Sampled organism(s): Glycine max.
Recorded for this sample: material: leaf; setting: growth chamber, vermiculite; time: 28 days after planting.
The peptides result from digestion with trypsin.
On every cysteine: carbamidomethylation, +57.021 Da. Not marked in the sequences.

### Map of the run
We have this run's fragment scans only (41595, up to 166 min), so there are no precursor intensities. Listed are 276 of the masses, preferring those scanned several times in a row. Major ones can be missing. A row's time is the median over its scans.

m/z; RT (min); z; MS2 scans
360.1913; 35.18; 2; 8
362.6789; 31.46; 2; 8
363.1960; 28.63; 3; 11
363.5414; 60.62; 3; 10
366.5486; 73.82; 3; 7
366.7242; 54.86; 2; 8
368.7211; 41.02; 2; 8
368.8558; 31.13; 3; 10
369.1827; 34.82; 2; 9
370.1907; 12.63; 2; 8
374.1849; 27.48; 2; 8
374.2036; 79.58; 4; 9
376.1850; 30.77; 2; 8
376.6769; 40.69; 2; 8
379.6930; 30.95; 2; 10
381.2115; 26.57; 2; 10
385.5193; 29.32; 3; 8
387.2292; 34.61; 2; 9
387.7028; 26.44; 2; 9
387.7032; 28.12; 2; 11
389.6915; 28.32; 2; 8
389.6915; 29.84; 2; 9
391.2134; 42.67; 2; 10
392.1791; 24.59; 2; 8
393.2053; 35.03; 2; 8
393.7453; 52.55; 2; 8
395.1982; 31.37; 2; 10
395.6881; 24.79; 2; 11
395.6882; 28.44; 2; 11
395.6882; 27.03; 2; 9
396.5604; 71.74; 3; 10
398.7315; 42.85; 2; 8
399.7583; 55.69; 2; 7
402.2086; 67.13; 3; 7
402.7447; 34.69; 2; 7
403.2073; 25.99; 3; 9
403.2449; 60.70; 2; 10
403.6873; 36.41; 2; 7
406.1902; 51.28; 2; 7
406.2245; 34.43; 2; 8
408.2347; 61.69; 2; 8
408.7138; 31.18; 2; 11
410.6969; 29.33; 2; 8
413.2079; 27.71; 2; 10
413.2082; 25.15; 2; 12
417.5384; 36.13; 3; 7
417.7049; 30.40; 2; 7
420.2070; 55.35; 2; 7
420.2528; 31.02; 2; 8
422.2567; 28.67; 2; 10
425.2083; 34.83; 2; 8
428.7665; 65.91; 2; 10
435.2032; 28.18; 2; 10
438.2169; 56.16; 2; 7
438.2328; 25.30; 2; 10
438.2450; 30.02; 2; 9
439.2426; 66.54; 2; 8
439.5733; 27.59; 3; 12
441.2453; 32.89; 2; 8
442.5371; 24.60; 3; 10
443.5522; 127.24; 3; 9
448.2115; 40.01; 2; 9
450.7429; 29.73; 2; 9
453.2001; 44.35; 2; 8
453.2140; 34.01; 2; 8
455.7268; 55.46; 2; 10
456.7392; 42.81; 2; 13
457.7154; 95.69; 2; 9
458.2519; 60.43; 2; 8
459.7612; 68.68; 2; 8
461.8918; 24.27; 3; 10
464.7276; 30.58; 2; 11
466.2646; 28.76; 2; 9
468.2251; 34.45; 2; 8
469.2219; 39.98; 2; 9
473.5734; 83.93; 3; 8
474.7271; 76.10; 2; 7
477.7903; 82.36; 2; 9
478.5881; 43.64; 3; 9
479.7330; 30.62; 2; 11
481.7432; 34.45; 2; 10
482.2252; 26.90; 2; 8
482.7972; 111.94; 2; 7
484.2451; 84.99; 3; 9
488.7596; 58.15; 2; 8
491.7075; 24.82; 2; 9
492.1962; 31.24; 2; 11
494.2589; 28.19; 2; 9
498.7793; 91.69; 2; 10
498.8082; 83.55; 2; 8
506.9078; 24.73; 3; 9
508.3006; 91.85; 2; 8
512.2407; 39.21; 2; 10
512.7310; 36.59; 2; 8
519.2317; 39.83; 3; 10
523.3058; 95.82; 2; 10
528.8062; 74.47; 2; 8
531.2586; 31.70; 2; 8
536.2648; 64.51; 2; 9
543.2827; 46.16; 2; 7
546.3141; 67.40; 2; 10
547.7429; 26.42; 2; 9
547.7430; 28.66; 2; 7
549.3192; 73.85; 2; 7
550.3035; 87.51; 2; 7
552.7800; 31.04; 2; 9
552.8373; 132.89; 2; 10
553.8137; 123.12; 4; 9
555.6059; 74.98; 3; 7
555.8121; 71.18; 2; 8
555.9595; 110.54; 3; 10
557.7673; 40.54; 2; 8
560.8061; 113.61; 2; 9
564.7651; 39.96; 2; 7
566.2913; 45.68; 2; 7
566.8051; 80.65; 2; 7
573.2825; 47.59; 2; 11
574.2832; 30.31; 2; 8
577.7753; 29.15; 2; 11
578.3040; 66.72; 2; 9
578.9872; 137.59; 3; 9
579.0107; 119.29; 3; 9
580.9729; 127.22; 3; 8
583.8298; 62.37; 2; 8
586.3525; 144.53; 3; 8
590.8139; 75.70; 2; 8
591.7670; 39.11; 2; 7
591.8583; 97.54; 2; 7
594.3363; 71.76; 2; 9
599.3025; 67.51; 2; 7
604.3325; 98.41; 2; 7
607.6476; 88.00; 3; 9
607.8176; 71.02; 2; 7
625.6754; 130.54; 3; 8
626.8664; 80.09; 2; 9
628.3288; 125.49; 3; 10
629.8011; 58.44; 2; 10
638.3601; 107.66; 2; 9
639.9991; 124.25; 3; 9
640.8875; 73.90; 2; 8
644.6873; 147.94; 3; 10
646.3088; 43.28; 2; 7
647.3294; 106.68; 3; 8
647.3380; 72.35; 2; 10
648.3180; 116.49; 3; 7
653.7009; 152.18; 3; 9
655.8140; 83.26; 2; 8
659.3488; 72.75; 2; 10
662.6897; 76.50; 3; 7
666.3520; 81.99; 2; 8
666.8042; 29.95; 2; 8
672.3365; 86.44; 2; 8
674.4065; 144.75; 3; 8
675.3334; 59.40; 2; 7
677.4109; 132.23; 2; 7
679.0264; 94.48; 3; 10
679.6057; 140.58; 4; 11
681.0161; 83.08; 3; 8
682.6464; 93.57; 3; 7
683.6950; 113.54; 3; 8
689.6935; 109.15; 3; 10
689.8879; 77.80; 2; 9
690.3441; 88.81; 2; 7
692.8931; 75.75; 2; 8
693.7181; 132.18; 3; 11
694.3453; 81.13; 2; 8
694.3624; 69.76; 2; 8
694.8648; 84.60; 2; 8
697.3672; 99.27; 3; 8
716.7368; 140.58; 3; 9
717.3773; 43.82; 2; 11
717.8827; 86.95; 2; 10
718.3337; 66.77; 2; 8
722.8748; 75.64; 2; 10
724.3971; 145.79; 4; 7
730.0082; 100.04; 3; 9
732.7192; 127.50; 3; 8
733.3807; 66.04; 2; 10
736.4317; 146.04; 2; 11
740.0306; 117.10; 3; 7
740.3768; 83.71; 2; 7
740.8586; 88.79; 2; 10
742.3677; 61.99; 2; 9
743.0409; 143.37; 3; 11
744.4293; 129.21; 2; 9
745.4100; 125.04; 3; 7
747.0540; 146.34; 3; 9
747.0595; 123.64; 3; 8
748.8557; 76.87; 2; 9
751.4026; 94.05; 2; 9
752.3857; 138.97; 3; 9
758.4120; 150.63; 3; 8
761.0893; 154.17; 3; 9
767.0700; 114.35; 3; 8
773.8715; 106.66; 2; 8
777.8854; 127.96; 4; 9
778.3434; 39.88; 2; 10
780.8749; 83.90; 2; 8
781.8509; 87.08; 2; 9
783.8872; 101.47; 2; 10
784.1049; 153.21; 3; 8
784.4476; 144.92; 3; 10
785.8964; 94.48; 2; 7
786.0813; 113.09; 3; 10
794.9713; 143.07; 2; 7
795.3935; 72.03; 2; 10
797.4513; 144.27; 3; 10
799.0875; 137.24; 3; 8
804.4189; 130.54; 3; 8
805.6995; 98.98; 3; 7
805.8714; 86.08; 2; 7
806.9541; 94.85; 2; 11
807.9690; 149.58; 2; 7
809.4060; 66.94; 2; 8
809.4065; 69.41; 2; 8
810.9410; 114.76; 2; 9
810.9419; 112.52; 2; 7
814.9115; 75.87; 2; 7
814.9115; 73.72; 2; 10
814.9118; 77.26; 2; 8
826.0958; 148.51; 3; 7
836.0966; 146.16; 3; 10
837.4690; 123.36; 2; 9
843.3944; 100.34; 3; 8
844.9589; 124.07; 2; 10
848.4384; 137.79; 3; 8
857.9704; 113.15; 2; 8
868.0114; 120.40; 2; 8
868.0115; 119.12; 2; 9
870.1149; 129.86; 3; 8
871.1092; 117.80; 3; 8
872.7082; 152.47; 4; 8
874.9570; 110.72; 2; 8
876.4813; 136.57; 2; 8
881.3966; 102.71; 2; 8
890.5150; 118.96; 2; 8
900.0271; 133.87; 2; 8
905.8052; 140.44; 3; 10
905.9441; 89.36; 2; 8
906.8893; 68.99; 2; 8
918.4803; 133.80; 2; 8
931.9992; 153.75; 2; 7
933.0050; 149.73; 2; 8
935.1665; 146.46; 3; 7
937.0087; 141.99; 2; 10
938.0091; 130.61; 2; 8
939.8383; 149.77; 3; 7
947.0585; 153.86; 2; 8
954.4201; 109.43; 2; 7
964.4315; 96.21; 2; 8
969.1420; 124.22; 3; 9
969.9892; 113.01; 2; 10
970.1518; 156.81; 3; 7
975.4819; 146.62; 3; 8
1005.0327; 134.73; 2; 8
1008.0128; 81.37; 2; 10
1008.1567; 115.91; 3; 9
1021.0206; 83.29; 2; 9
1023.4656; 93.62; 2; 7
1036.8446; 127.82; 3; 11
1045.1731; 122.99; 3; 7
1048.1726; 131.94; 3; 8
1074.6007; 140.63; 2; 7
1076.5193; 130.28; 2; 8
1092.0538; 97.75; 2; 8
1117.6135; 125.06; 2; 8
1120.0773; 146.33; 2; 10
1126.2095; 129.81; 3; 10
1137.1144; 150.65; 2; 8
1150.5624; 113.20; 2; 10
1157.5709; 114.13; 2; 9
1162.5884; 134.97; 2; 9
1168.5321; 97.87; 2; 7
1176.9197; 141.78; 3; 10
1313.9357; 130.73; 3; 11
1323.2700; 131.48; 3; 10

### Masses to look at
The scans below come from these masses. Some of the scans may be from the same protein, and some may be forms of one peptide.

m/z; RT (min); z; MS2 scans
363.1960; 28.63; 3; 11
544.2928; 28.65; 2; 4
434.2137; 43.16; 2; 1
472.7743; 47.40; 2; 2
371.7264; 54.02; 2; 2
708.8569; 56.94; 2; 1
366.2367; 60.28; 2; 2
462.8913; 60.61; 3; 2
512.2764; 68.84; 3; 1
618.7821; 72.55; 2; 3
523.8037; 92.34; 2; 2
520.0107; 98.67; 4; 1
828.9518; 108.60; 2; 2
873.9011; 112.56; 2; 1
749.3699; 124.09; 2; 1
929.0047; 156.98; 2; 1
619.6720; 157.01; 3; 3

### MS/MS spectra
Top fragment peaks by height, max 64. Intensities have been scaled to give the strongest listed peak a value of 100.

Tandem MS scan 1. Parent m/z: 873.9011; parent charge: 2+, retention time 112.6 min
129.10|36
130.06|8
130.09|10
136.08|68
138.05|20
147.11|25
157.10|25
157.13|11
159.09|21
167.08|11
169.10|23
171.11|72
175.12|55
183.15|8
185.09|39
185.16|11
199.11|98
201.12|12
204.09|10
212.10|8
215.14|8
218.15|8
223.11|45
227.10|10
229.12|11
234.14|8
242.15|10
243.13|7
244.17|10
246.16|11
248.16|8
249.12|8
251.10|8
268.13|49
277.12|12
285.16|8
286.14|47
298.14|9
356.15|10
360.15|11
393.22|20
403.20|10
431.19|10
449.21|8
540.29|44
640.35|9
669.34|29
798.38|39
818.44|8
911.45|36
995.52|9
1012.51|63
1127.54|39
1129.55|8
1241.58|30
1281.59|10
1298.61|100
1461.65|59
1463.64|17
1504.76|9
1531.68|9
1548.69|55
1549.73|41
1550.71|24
Peak assignments: 175.12: y1, 246.16: y2, 393.22: y3, 540.29: y4, 669.34: y5, 798.38: y6, 911.45: y7, 1012.51: y8, 1127.54: y9, 1241.58: y10, 1298.61: y11, 1461.65: y12, 1548.69: y13, 199.11: b2, 286.14: b3, 449.21: b4, 1281.59: y11-NH3, 1531.68: y13-NH3, 268.13: b3-H2O, 431.19: b4-H2O, 171.11: a2, 157.10: int(PS-CO), 167.08: int(PS-H2O), 185.09: int(PS), 215.14: int(TL), 223.11: int(SY-CO), 243.13: int(LE), 249.12: int(EF-CO), 251.10: int(SY), 277.12: int(EF), 136.08: Y immonium
Rank 1: TPSYGNDTLEEFFAR
Conf.: 99%
Source protein: Divinyl chlorophyllide a 8-vinyl-reductase, chloroplastic (LOC100813325, I1MF65)

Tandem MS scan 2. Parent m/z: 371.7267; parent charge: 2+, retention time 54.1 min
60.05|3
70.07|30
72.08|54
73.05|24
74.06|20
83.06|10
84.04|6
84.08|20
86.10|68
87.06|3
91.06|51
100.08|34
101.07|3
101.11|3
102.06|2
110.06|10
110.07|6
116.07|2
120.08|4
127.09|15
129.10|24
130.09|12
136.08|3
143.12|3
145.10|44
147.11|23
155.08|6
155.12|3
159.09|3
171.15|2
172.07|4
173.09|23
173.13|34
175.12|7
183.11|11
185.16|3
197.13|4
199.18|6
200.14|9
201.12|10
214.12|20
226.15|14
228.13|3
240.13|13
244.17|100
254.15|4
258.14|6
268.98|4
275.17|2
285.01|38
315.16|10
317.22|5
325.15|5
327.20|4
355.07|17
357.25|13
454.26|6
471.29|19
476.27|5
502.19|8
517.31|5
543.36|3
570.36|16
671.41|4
Peak assignments: 147.11: y1, 244.17: y2, 357.25: y3, 471.29: y4, 570.36: y5, 671.41: y6, 173.09: b2, 129.10: y1-H2O, 130.09: y1-NH3, 226.15: y2-H2O, 454.26: y4-NH3, 327.20: y6-H2O^2, 155.08: b2-H2O, 254.15: b3-H2O, 145.10: a2, 173.13: int(TV-CO), 183.11: int(TV-H2O), 200.14: int(NL-CO), 201.12: int(TV), 214.12: int(VN), 228.13: int(NL), 315.16: int(TVN), 70.07: P immonium, 72.08: V immonium, 74.06: T immonium, 84.08: K-NH3 immonium, 86.10: L/I immonium, 87.06: N immonium, 101.11: K immonium
Rank 1: ATVNLPK
Conf.: 99%
Source protein: Ribosomal protein (LOC100808549, I1L5L1)

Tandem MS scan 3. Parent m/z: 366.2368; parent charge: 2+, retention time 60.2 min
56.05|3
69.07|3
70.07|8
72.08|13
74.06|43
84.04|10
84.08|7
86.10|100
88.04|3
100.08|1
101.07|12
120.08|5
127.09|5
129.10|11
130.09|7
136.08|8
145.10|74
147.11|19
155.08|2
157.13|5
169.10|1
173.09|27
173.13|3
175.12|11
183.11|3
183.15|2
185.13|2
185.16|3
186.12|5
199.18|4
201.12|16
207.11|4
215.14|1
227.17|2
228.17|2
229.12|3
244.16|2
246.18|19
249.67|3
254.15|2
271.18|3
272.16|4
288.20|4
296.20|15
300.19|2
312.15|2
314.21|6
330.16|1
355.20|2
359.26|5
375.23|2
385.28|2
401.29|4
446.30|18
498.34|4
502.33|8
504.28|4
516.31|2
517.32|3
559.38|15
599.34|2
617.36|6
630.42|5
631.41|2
Peak assignments: 147.11: y1, 246.18: y2, 359.26: y3, 446.30: y4, 559.38: y5, 630.42: y6, 173.09: b2, 129.10: y1-H2O, 130.09: y1-NH3, 228.17: y2-H2O, 215.14: y4-NH3^2, 155.08: b2-H2O, 355.20: b4-H2O, 74.06: a1, 145.10: a2, 157.13: int(AI-CO), 173.13: int(IS-CO), 183.11: int(IS-H2O), 185.13: int(AI), 201.12: int(IS), 254.15: int(AIS-H2O), 272.16: int(AIS), 296.20: int(ISL-H2O), 300.19: int(SLV), 314.21: int(ISL), 72.08: V immonium, 84.08: K-NH3 immonium, 86.10: L/I immonium
Rank 1: TAISLVK
Conf.: 99%
Source protein: Ribosomal protein (LOC100808549, I1L5L1)

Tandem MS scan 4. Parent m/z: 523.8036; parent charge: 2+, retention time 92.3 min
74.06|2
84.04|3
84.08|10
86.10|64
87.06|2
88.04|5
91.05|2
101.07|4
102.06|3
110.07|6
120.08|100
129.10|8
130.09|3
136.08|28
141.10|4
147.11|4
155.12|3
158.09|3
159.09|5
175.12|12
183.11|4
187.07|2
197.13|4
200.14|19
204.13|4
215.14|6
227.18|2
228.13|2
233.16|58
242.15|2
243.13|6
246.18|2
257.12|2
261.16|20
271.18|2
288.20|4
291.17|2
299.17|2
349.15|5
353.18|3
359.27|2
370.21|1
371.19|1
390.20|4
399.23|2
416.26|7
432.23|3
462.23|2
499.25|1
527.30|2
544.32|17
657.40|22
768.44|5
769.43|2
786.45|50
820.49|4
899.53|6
Peak assignments: 175.12: y1, 288.20: y2, 416.26: y3, 544.32: y4, 657.40: y5, 786.45: y6, 899.53: y7, 261.16: b2, 390.20: b3, 158.09: y1-NH3, 271.18: y2-NH3, 399.23: y3-NH3, 527.30: y4-NH3, 768.44: y6-H2O, 769.43: y6-NH3, 233.16: a2, 215.14: int(LE-CO), 242.15: int(IQ), 243.13: int(LE), 257.12: int(QQ), 353.18: int(EIQ-H2O), 370.21: int(IQQ), 371.19: int(EIQ), 499.25: int(EIQQ), 84.04: E-H2O immonium, 86.10: L/I immonium, 101.07: Q immonium, 102.06: E immonium, 120.08: F immonium
Rank 1: FLEIQQLR
Conf.: 99%
Source protein: Ribosomal protein (LOC100808549, I1L5L1)

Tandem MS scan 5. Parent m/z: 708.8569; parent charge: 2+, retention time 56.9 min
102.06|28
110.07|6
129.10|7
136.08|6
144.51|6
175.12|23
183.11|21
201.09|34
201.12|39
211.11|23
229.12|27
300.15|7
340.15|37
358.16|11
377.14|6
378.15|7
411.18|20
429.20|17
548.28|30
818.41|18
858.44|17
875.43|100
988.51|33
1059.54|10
Peak assignments: 175.12: y1, 548.28: y6, 818.41: y9, 875.43: y10, 988.51: y11, 1059.54: y12, 229.12: b2, 358.16: b3, 429.20: b4, 211.11: b2-H2O, 340.15: b3-H2O, 411.18: b4-H2O, 102.06: a1, 201.12: a2, 201.09: int(EA), 300.15: int(VEA)
Rank 1: EVEAIGGNVGASASR
Conf.: 99%
Source protein: Complex III subunit II (LOC100794691, I1KV08)

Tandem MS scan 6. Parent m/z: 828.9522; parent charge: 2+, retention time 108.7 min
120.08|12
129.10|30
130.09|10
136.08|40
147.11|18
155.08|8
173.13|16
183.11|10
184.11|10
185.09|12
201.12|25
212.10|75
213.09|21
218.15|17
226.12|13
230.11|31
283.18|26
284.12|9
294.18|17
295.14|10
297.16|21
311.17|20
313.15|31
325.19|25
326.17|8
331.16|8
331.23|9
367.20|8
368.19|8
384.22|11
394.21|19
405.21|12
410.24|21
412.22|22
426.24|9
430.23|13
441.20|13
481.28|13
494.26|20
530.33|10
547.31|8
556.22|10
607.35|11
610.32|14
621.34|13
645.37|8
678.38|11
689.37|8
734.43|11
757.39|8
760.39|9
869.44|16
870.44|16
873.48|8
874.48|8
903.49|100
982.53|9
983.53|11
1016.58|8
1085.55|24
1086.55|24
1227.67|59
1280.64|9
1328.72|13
Peak assignments: 147.11: y1, 294.18: y2, 494.26: y4, 607.35: y5, 678.38: y6, 903.49: y8, 1016.58: y9, 1227.67: y11, 1328.72: y12, 230.11: b3, 430.23: b5, 129.10: y1-H2O, 130.09: y1-NH3, 405.21: y3-H2O, 212.10: b3-H2O, 311.17: b4-H2O, 412.22: b5-H2O, 173.13: int(TV-CO), 183.11: int(TV-H2O), 201.12: int(TV), 226.12: int(PQ), 295.14: int(TPN-H2O), 297.16: int(PQA), 313.15: int(TPN), 325.19: int(PNI), 384.22: int(QAIA), 410.24: int(IPQA), 426.24: int(TPNI), 481.28: int(PQAIA), 610.32: int(PQAIAE), 120.08: F immonium
Rank 1: AGTVTPNIPQAIAEFK
Conf.: 99%
Source protein: Ribosomal protein (LOC100808549, I1L5L1)

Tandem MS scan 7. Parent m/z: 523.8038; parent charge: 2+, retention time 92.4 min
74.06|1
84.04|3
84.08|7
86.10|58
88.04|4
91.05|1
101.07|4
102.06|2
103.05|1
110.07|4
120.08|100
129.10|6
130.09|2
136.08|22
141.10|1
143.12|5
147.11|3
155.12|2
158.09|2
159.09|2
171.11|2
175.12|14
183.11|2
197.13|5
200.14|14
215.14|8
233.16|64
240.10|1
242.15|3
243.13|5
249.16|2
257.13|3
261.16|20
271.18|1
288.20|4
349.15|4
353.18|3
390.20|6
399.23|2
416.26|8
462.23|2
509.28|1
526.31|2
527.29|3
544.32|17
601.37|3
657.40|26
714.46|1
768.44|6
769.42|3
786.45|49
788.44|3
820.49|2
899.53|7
Same precursor as scan 4 and at about the same time. Recurring here: scan 4's b3, y1, y2, y3, y4, y5, y6 and y7.
Peak assignments: 175.12: y1, 288.20: y2, 416.26: y3, 544.32: y4, 657.40: y5, 786.45: y6, 899.53: y7, 261.16: b2, 390.20: b3, 158.09: y1-NH3, 271.18: y2-NH3, 399.23: y3-NH3, 526.31: y4-H2O, 527.29: y4-NH3, 768.44: y6-H2O, 769.42: y6-NH3, 233.16: a2, 215.14: int(LE-CO), 242.15: int(IQ), 243.13: int(LE), 257.13: int(QQ), 84.04: E-H2O immonium, 86.10: L/I immonium, 101.07: Q immonium, 102.06: E immonium, 120.08: F immonium
Rank 1: FLEIQQLR
Conf.: 99%
Source protein: Ribosomal protein (LOC100808549, I1L5L1)

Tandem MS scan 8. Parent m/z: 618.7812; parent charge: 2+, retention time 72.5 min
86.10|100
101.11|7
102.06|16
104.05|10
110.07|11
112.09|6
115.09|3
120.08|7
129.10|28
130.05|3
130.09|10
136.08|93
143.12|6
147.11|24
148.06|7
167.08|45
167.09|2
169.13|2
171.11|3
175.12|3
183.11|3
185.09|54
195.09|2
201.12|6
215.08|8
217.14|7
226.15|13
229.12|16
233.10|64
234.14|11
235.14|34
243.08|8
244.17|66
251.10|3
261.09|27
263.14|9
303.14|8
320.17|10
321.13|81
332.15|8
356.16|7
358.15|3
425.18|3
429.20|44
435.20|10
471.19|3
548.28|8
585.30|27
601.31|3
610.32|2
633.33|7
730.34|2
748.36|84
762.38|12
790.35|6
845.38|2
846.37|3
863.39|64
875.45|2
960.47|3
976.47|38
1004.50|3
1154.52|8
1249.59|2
Peak assignments: 148.06: y1, 332.15: y3, 429.20: y4, 585.30: y5, 748.36: y6, 863.39: y7, 976.47: y8, 261.09: b2, 130.05: y1-H2O, 730.34: y6-H2O, 845.38: y7-H2O, 846.37: y7-NH3, 243.08: b2-H2O, 356.16: b3-H2O, 471.19: b4-H2O, 102.06: a1, 233.10: a2, 167.08: int(PS-H2O), 185.09: int(PS), 201.12: int(LD-CO), 229.12: int(LD), 320.17: int(YR), 435.20: int(DYR), 548.28: int(LDYR), 86.10: L/I immonium, 104.05: M immonium, 112.09: R-NH3 immonium, 136.08: Y immonium
Rank 1: EMLDYRPPSE
Conf.: 99%
Source protein: Ribosomal protein (LOC100808549, I1L5L1)

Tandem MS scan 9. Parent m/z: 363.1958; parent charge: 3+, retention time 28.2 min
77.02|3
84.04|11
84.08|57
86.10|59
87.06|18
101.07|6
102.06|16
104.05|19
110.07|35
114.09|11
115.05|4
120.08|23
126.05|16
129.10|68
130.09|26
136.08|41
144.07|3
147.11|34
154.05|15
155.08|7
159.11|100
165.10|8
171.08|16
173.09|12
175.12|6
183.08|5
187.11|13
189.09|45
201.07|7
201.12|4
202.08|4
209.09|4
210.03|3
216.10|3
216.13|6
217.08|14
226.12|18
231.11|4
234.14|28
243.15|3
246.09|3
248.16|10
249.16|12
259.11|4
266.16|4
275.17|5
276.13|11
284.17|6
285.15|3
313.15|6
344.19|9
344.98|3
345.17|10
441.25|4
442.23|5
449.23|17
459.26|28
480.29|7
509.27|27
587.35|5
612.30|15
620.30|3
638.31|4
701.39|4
Peak assignments: 147.11: y1, 275.17: y3, 459.26: y5, 587.35: y6, 701.39: y7, 187.11: b2, 129.10: y1-H2O, 130.09: y1-NH3, 201.12: y2-NH3, 344.19: y4-H2O, 345.17: y4-NH3, 173.09: y4-NH3^2, 441.25: y5-H2O, 442.23: y5-NH3, 612.30: b6-NH3, 159.11: a2, 216.10: int(SGA), 313.15: int(PSGA), 84.04: E-H2O immonium, 84.08: K-NH3 immonium, 87.06: N immonium, 102.06: E immonium
Rank 1: SVEANKPSGAK
Conf.: 99%
Source protein: Ribosomal protein (LOC100808549, I1L5L1)

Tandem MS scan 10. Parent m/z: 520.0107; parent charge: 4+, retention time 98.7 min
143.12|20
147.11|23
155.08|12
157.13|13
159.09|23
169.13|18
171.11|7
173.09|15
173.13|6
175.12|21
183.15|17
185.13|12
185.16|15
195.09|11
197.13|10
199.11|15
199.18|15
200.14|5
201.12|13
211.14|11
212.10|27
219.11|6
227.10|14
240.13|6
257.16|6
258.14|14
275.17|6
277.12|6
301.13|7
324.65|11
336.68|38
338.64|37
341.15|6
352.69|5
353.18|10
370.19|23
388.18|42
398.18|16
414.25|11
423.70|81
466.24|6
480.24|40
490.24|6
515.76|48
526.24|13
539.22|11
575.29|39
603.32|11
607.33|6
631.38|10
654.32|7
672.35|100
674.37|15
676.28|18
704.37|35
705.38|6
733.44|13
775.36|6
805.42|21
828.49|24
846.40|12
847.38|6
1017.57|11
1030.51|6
Peak assignments: 147.11: y1, 275.17: y2, 575.29: y5, 672.35: y6, 336.68: y6^2, 195.09: b2, 539.22: b6, 676.28: b7, 338.64: b7^2, 775.36: b8, 388.18: b8^2, 423.70: b9^2, 480.24: b10^2, 1030.51: b11, 515.76: b11^2, 257.16: y2-H2O, 258.14: y2-NH3, 607.33: y11-H2O^2, 143.12: int(VA-CO), 155.08: int(PG), 157.13: int(AI-CO), 169.13: int(VP-CO), 171.11: int(VA), 185.13: int(AI), 197.13: int(VP), 212.10: int(PGG), 219.11: int(AF), 277.12: int(FE), 301.13: int(GGW), 398.18: int(PGGW), 526.24: int(PGGWQ), 159.09: W immonium
Rank 1: HGEGGTHVAIAFEVPGGWQK
Conf.: 99%
Source protein: Complex III subunit II (LOC100794691, I1KV08)

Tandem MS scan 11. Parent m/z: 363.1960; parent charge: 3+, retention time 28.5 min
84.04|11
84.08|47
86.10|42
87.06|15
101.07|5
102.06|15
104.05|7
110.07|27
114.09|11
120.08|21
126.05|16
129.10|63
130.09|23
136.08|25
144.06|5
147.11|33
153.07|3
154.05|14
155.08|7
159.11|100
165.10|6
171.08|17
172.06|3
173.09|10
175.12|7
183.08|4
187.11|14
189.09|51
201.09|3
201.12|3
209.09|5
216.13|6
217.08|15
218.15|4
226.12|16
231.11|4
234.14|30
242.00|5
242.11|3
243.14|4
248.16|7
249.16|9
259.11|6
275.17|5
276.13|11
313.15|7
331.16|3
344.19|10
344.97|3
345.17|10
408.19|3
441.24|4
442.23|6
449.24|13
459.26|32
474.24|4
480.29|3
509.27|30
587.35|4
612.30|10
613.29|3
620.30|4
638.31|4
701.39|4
The same precursor as scan 9 and at about the same time. Recurring here: that scan's b2, y1, y3, y5, y6 and y7.
Peak assignments: 147.11: y1, 218.15: y2, 275.17: y3, 459.26: y5, 587.35: y6, 701.39: y7, 187.11: b2, 129.10: y1-H2O, 130.09: y1-NH3, 201.12: y2-NH3, 344.19: y4-H2O, 345.17: y4-NH3, 173.09: y4-NH3^2, 441.24: y5-H2O, 612.30: b6-NH3, 159.11: a2, 242.11: int(PSG), 313.15: int(PSGA), 84.04: E-H2O immonium, 84.08: K-NH3 immonium, 87.06: N immonium, 102.06: E immonium
Rank 1: SVEANKPSGAK
Conf.: 99%
Source protein: Ribosomal protein (LOC100808549, I1L5L1)

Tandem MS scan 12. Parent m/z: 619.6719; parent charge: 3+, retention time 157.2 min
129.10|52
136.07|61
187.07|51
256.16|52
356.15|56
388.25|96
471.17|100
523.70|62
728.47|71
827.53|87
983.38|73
Peak assignments: 388.25: y4, 728.47: y7, 827.53: y8, 187.07: b2, 129.10: y1-H2O, 356.15: int(PEE), 471.17: int(PEED)
Rank 1: ADFPEEDLLVNLLAAVK
Conf.: 90%
Source protein: Ribosomal protein (LOC100808549, I1L5L1)

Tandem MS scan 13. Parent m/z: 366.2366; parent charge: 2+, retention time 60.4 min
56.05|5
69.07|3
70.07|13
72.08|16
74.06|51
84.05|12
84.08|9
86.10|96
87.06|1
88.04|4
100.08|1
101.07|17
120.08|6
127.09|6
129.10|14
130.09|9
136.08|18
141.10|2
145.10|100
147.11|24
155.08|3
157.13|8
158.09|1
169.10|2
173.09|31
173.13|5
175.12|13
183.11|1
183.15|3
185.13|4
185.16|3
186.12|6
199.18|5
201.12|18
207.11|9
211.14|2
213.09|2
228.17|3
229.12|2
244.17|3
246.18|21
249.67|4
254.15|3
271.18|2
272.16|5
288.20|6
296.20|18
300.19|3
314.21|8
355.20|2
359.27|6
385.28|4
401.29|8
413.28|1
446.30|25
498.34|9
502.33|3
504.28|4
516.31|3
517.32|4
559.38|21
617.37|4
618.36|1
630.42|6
The same precursor as scan 3 and at about the same time. Shared peaks include scan 3's b2, y1, y2, y3, y4, y5 and y6.
Peak assignments: 147.11: y1, 246.18: y2, 359.27: y3, 446.30: y4, 559.38: y5, 630.42: y6, 173.09: b2, 129.10: y1-H2O, 130.09: y1-NH3, 228.17: y2-H2O, 155.08: b2-H2O, 355.20: b4-H2O, 74.06: a1, 145.10: a2, 157.13: int(AI-CO), 173.13: int(IS-CO), 183.11: int(IS-H2O), 185.13: int(AI), 201.12: int(IS), 254.15: int(AIS-H2O), 272.16: int(AIS), 296.20: int(ISL-H2O), 300.19: int(SLV), 314.21: int(ISL), 413.28: int(ISLV), 72.08: V immonium, 84.08: K-NH3 immonium, 86.10: L/I immonium
Rank 1: TAISLVK
Conf.: 99%
Source protein: Ribosomal protein (LOC100808549, I1L5L1)

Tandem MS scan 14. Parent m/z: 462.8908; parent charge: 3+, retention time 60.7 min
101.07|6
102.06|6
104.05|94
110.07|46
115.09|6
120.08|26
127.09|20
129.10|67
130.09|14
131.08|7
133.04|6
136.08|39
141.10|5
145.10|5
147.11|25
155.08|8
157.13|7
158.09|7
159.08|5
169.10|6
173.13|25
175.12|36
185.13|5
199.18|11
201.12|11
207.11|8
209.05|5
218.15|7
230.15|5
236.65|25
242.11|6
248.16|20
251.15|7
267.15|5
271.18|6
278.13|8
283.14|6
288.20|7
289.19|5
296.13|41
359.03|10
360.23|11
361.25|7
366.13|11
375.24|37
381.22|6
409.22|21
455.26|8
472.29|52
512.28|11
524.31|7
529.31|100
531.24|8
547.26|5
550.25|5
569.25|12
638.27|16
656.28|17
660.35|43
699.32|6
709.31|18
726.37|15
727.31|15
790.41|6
Peak assignments: 175.12: y1, 288.20: y2, 375.24: y3, 472.29: y4, 236.65: y4^2, 529.31: y5, 660.35: y6, 159.08: b2, 296.13: b3, 409.22: b4, 569.25: b5, 656.28: b6, 727.31: b7, 158.09: y1-NH3, 271.18: y2-NH3, 455.26: y4-NH3, 512.28: y5-NH3, 278.13: b3-H2O, 638.27: b6-H2O, 709.31: b7-H2O, 131.08: a2, 381.22: a4, 699.32: a7, 127.09: int(GP-CO), 155.08: int(GP), 173.13: int(SI-CO), 201.12: int(SI), 242.11: int(GPS), 251.15: int(HI), 104.05: M immonium, 110.07: H immonium, 133.04: C(cam) immonium
Rank 1: SAHICSAMGPSIR
Conf.: 99%
Source protein: Ribosomal protein (LOC100808549, I1L5L1)
Probably co-isolated: SKDEAMSDYITK/3 at m/z 463.22, with 147.11: y1, 248.16: y2, 361.25: y3, 524.31: y4, 531.24: b5, 726.37: y6

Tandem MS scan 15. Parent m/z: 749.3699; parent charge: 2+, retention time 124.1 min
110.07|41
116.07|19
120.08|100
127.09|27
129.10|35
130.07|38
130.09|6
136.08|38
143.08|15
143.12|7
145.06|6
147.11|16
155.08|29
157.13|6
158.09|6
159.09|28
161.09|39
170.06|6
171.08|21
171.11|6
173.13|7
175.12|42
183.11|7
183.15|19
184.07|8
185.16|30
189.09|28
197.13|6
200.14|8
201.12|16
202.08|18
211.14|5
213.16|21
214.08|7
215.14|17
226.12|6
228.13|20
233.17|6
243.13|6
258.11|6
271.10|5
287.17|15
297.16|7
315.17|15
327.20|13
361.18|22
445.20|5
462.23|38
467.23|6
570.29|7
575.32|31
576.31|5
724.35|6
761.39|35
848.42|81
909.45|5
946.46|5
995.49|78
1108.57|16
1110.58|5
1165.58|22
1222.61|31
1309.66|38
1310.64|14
Peak assignments: 175.12: y1, 361.18: y3, 462.23: y4, 575.32: y5, 761.39: y6, 848.42: y7, 995.49: y8, 1108.57: y9, 1222.61: y11, 1309.66: y12, 189.09: b2, 158.09: y1-NH3, 445.20: y4-NH3, 171.08: b2-H2O, 258.11: b3-H2O, 161.09: a2, 143.12: int(GL-CO), 145.06: int(SG), 171.11: int(GL), 184.07: int(SGG-H2O), 197.13: int(LT-H2O), 202.08: int(SGG), 215.14: int(LT), 228.13: int(GGL), 315.17: int(SGGL), 120.08: F immonium, 159.09: W immonium
Rank 1: TSSGGLFSWLTGER
Conf.: 99%
Source protein: Complex III subunit II (LOC100794691, I1KV08)

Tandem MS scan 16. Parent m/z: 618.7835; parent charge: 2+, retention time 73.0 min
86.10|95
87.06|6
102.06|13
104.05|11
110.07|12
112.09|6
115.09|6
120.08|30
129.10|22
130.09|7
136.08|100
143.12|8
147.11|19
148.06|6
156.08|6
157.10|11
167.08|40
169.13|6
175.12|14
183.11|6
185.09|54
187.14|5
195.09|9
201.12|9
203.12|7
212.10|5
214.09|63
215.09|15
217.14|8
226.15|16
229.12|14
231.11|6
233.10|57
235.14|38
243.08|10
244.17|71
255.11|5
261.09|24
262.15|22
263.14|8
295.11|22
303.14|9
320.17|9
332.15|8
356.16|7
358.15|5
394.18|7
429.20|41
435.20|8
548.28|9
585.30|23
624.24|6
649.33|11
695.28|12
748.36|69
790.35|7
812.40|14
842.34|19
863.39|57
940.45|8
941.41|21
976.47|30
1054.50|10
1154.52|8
Same precursor as scan 8 and at about the same time. The peaks in common include that scan's b2, y1, y3, y4, y5, y6, y7 and y8.
Peak assignments: 148.06: y1, 332.15: y3, 429.20: y4, 585.30: y5, 748.36: y6, 863.39: y7, 976.47: y8, 261.09: b2, 243.08: b2-H2O, 356.16: b3-H2O, 790.35: b6-H2O, 102.06: a1, 233.10: a2, 157.10: int(PS-CO), 167.08: int(PS-H2O), 185.09: int(PS), 201.12: int(LD-CO), 229.12: int(LD), 320.17: int(YR), 435.20: int(DYR), 548.28: int(LDYR), 86.10: L/I immonium, 104.05: M immonium, 112.09: R-NH3 immonium, 136.08: Y immonium
Rank 1: EMLDYRPPSE
Conf.: 99%
Source protein: Ribosomal protein (LOC100808549, I1L5L1)
Probably co-isolated: FM[+15.9949]VFACSDSR/2 at m/z 618.26, with 175.12: y1, 262.15: y2, 295.11: b2, 394.18: b3, 624.24: y5, 695.28: y6, 842.34: y7, 941.41: y8

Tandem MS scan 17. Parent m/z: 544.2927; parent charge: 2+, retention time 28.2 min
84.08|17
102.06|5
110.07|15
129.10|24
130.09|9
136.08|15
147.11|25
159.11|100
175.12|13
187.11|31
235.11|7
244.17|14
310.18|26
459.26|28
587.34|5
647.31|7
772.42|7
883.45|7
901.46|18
The same neutral mass as scan 11, at another charge and at about the same time. Shared peaks include scan 11's b2, y1, y5 and y6.
Peak assignments: 147.11: y1, 459.26: y5, 587.34: y6, 772.42: y8, 901.46: y9, 187.11: b2, 129.10: y1-H2O, 130.09: y1-NH3, 883.45: y9-H2O, 159.11: a2, 84.08: K-NH3 immonium, 102.06: E immonium
Rank 1: SVEANKPSGAK
Conf.: 99%
Source protein: Ribosomal protein (LOC100808549, I1L5L1)

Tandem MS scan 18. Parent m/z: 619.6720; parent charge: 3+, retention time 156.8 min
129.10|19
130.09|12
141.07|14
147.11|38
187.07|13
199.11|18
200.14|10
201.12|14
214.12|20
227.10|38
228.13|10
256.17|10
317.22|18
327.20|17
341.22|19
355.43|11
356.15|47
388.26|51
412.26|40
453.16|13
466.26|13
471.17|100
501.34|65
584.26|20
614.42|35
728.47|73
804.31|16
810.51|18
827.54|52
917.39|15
The same precursor as scan 12 and at about the same time. Shared peaks include scan 12's b2, y4, y7 and y8.
Peak assignments: 147.11: y1, 317.22: y3, 388.26: y4, 501.34: y5, 614.42: y6, 728.47: y7, 827.54: y8, 187.07: b2, 804.31: b7, 917.39: b8, 129.10: y1-H2O, 130.09: y1-NH3, 810.51: y8-NH3, 199.11: int(PE-CO), 200.14: int(NL-CO), 214.12: int(VN), 227.10: int(PE), 228.13: int(NL), 256.17: int(LAA), 327.20: int(LVN), 341.22: int(NLL), 356.15: int(PEE), 412.26: int(NLLA), 584.26: int(PEEDL)
Rank 1: ADFPEEDLLVNLLAAVK
Conf.: 99%
Source protein: Ribosomal protein (LOC100808549, I1L5L1)

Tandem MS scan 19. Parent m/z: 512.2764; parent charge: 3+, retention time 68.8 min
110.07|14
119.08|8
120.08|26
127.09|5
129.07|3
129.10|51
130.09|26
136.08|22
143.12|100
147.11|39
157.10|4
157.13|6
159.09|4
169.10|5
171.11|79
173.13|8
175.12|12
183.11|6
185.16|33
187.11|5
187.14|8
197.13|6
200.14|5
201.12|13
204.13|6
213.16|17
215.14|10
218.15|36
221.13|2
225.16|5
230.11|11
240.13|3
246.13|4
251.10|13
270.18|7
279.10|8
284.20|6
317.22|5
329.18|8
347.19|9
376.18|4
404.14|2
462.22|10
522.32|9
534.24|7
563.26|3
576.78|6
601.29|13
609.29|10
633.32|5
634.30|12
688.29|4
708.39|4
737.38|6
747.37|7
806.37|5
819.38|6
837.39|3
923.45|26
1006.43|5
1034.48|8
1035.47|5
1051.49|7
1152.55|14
Peak assignments: 147.11: y1, 218.15: y2, 347.19: y3, 462.22: y4, 609.29: y5, 737.38: y6, 923.45: y8, 1051.49: y9, 1152.55: y10, 576.78: y10^2, 633.32: y11^2, 171.11: b2, 270.18: b3, 129.10: y1-H2O, 130.09: y1-NH3, 200.14: y2-H2O, 201.12: y2-NH3, 329.18: y3-H2O, 1034.48: y9-NH3, 143.12: a2, 185.16: int(VL-CO), 187.14: int(LT-CO), 197.13: int(LT-H2O), 213.16: int(VL), 215.14: int(LT), 230.11: int(TQ), 284.20: int(AVL), 120.08: F immonium
Rank 1: VAVLTQGEKFDEAK
Conf.: 99%
Source protein: Ribosomal protein (LOC100808549, I1L5L1)

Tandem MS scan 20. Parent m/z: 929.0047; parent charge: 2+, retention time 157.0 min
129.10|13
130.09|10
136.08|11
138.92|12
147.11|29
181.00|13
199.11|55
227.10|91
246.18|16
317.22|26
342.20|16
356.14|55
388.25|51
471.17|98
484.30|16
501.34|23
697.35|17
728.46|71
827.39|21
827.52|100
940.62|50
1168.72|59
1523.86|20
The same neutral mass as scan 18, in a different charge state and at about the same time. The peaks in common include that scan's y1, y3, y4, y5, y7 and y8.
Peak assignments: 147.11: y1, 246.18: y2, 317.22: y3, 388.25: y4, 501.34: y5, 728.46: y7, 827.52: y8, 940.62: y9, 1168.72: y11, 1523.86: y14, 129.10: y1-H2O, 130.09: y1-NH3, 199.11: int(PE-CO), 227.10: int(PE), 342.20: int(DLL), 356.14: int(PEE), 471.17: int(PEED)
Rank 1: ADFPEEDLLVNLLAAVK
Conf.: 99%
Source protein: Ribosomal protein (LOC100808549, I1L5L1)

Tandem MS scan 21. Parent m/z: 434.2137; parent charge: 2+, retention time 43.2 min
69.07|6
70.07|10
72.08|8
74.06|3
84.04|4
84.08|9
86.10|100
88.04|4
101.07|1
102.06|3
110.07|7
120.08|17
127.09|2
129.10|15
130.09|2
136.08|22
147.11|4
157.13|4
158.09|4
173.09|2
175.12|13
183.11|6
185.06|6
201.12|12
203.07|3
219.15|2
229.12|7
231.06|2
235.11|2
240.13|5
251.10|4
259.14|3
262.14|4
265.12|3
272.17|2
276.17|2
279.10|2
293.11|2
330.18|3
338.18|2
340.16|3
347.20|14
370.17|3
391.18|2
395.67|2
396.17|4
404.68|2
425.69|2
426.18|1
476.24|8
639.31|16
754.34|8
Peak assignments: 175.12: y1, 276.17: y2, 347.20: y3, 476.24: y4, 639.31: y5, 754.34: y6, 229.12: b2, 158.09: y1-NH3, 259.14: y2-NH3, 330.18: y3-NH3, 201.12: a2, 173.09: int(AT), 251.10: int(DY-CO), 265.12: int(YE-CO), 279.10: int(DY), 293.11: int(YE), 74.06: T immonium, 84.04: E-H2O immonium, 86.10: L/I immonium, 88.04: D immonium, 102.06: E immonium, 136.08: Y immonium
Rank 1: IDYEATR
Conf.: 99%
Source protein: Divinyl chlorophyllide a 8-vinyl-reductase, chloroplastic (LOC100813325, I1MF65)

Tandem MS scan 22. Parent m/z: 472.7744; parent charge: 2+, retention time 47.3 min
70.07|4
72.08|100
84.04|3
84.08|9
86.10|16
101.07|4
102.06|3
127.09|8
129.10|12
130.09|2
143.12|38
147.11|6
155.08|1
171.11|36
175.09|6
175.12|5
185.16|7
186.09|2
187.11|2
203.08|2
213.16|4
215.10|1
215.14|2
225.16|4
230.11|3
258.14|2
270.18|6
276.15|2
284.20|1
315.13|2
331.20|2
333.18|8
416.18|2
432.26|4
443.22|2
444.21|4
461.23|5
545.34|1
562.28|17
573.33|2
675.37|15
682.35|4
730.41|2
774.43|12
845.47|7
Relative to scan 19, this peptide measures about 590.27 Da lighter. Recurring here: that scan's b2, b3 and y1. Shifted by that mass: that scan's y8 to 333.18 (y3 here), y10 to 562.28 (y5 here).
Peak assignments: 147.11: y1, 276.15: y2, 333.18: y3, 461.23: y4, 562.28: y5, 675.37: y6, 774.43: y7, 845.47: y8, 171.11: b2, 270.18: b3, 129.10: y1-H2O, 130.09: y1-NH3, 258.14: y2-H2O, 443.22: y4-H2O, 444.21: y4-NH3, 143.12: a2, 185.16: int(VL-CO), 186.09: int(QG), 213.16: int(VL), 215.14: int(LT), 230.11: int(TQ), 284.20: int(AVL), 315.13: int(QGE), 416.18: int(TQGE), 72.08: V immonium, 84.04: E-H2O immonium, 84.08: K-NH3 immonium, 86.10: L/I immonium, 101.07: Q immonium, 102.06: E immonium
Rank 1: VAVLTQGEK
Conf.: 99%
Source protein: Ribosomal protein (LOC100808549, I1L5L1)

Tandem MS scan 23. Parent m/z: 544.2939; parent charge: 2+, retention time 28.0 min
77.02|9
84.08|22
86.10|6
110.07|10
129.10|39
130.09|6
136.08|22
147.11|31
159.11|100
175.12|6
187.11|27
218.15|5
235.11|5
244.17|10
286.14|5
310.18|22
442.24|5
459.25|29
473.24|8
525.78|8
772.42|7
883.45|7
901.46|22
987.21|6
Same precursor as scan 17 and at about the same time. Shared peaks include that scan's b2, y1, y5, y8 and y9.
Peak assignments: 147.11: y1, 218.15: y2, 459.25: y5, 772.42: y8, 901.46: y9, 187.11: b2, 129.10: y1-H2O, 130.09: y1-NH3, 442.24: y5-NH3, 883.45: y9-H2O, 159.11: a2, 84.08: K-NH3 immonium
Rank 1: SVEANKPSGAK
Conf.: 90%
Source protein: Ribosomal protein (LOC100808549, I1L5L1)

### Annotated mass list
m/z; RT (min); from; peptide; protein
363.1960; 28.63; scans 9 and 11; SVEANKPSGAK; Ribosomal protein (I1L5L1)
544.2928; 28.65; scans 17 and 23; SVEANKPSGAK; Ribosomal protein (I1L5L1)
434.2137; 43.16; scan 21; IDYEATR; Divinyl chlorophyllide a 8-vinyl-reductase, chloroplastic (I1MF65)
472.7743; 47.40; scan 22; VAVLTQGEK; Ribosomal protein (I1L5L1)
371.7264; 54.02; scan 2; ATVNLPK; Ribosomal protein (I1L5L1)
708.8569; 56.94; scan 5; EVEAIGGNVGASASR; Complex III subunit II (I1KV08)
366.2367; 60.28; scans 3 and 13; TAISLVK; Ribosomal protein (I1L5L1)
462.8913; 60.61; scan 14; SAHICSAMGPSIR; Ribosomal protein (I1L5L1)
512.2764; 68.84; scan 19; VAVLTQGEKFDEAK; Ribosomal protein (I1L5L1)
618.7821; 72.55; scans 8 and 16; EMLDYRPPSE; Ribosomal protein (I1L5L1)
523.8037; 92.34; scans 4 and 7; FLEIQQLR; Ribosomal protein (I1L5L1)
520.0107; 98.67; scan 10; HGEGGTHVAIAFEVPGGWQK; Complex III subunit II (I1KV08)
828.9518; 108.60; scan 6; AGTVTPNIPQAIAEFK; Ribosomal protein (I1L5L1)
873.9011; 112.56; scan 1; TPSYGNDTLEEFFAR; Divinyl chlorophyllide a 8-vinyl-reductase, chloroplastic (I1MF65)
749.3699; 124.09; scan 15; TSSGGLFSWLTGER; Complex III subunit II (I1KV08)
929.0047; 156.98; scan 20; ADFPEEDLLVNLLAAVK; Ribosomal protein (I1L5L1)
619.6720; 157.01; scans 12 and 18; ADFPEEDLLVNLLAAVK; Ribosomal protein (I1L5L1)

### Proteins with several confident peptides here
- Scans 1 and 21: 2 peptides of Divinyl chlorophyllide a 8-vinyl-reductase, chloroplastic (LOC100813325, I1MF65). These scans cover residues 175-181 and 381-395 of its 412 residues.
- Scans 2, 3, 4, 6, 7, 8, 9, 11, 12, 13, 14, 16, 17, 18, 19, 20, 22 and 23: 10 peptides of Ribosomal protein (LOC100808549, I1L5L1). These scans cover residues 116-123, 133-139, 169-175, 183-196, 250-265, 286-313, 319-331 and 336-345 of its 345 residues.
- Scans 5, 10 and 15: 3 peptides of Complex III subunit II (LOC100794691, I1KV08). These scans cover residues 35-48, 141-155 and 301-320 of its 505 residues.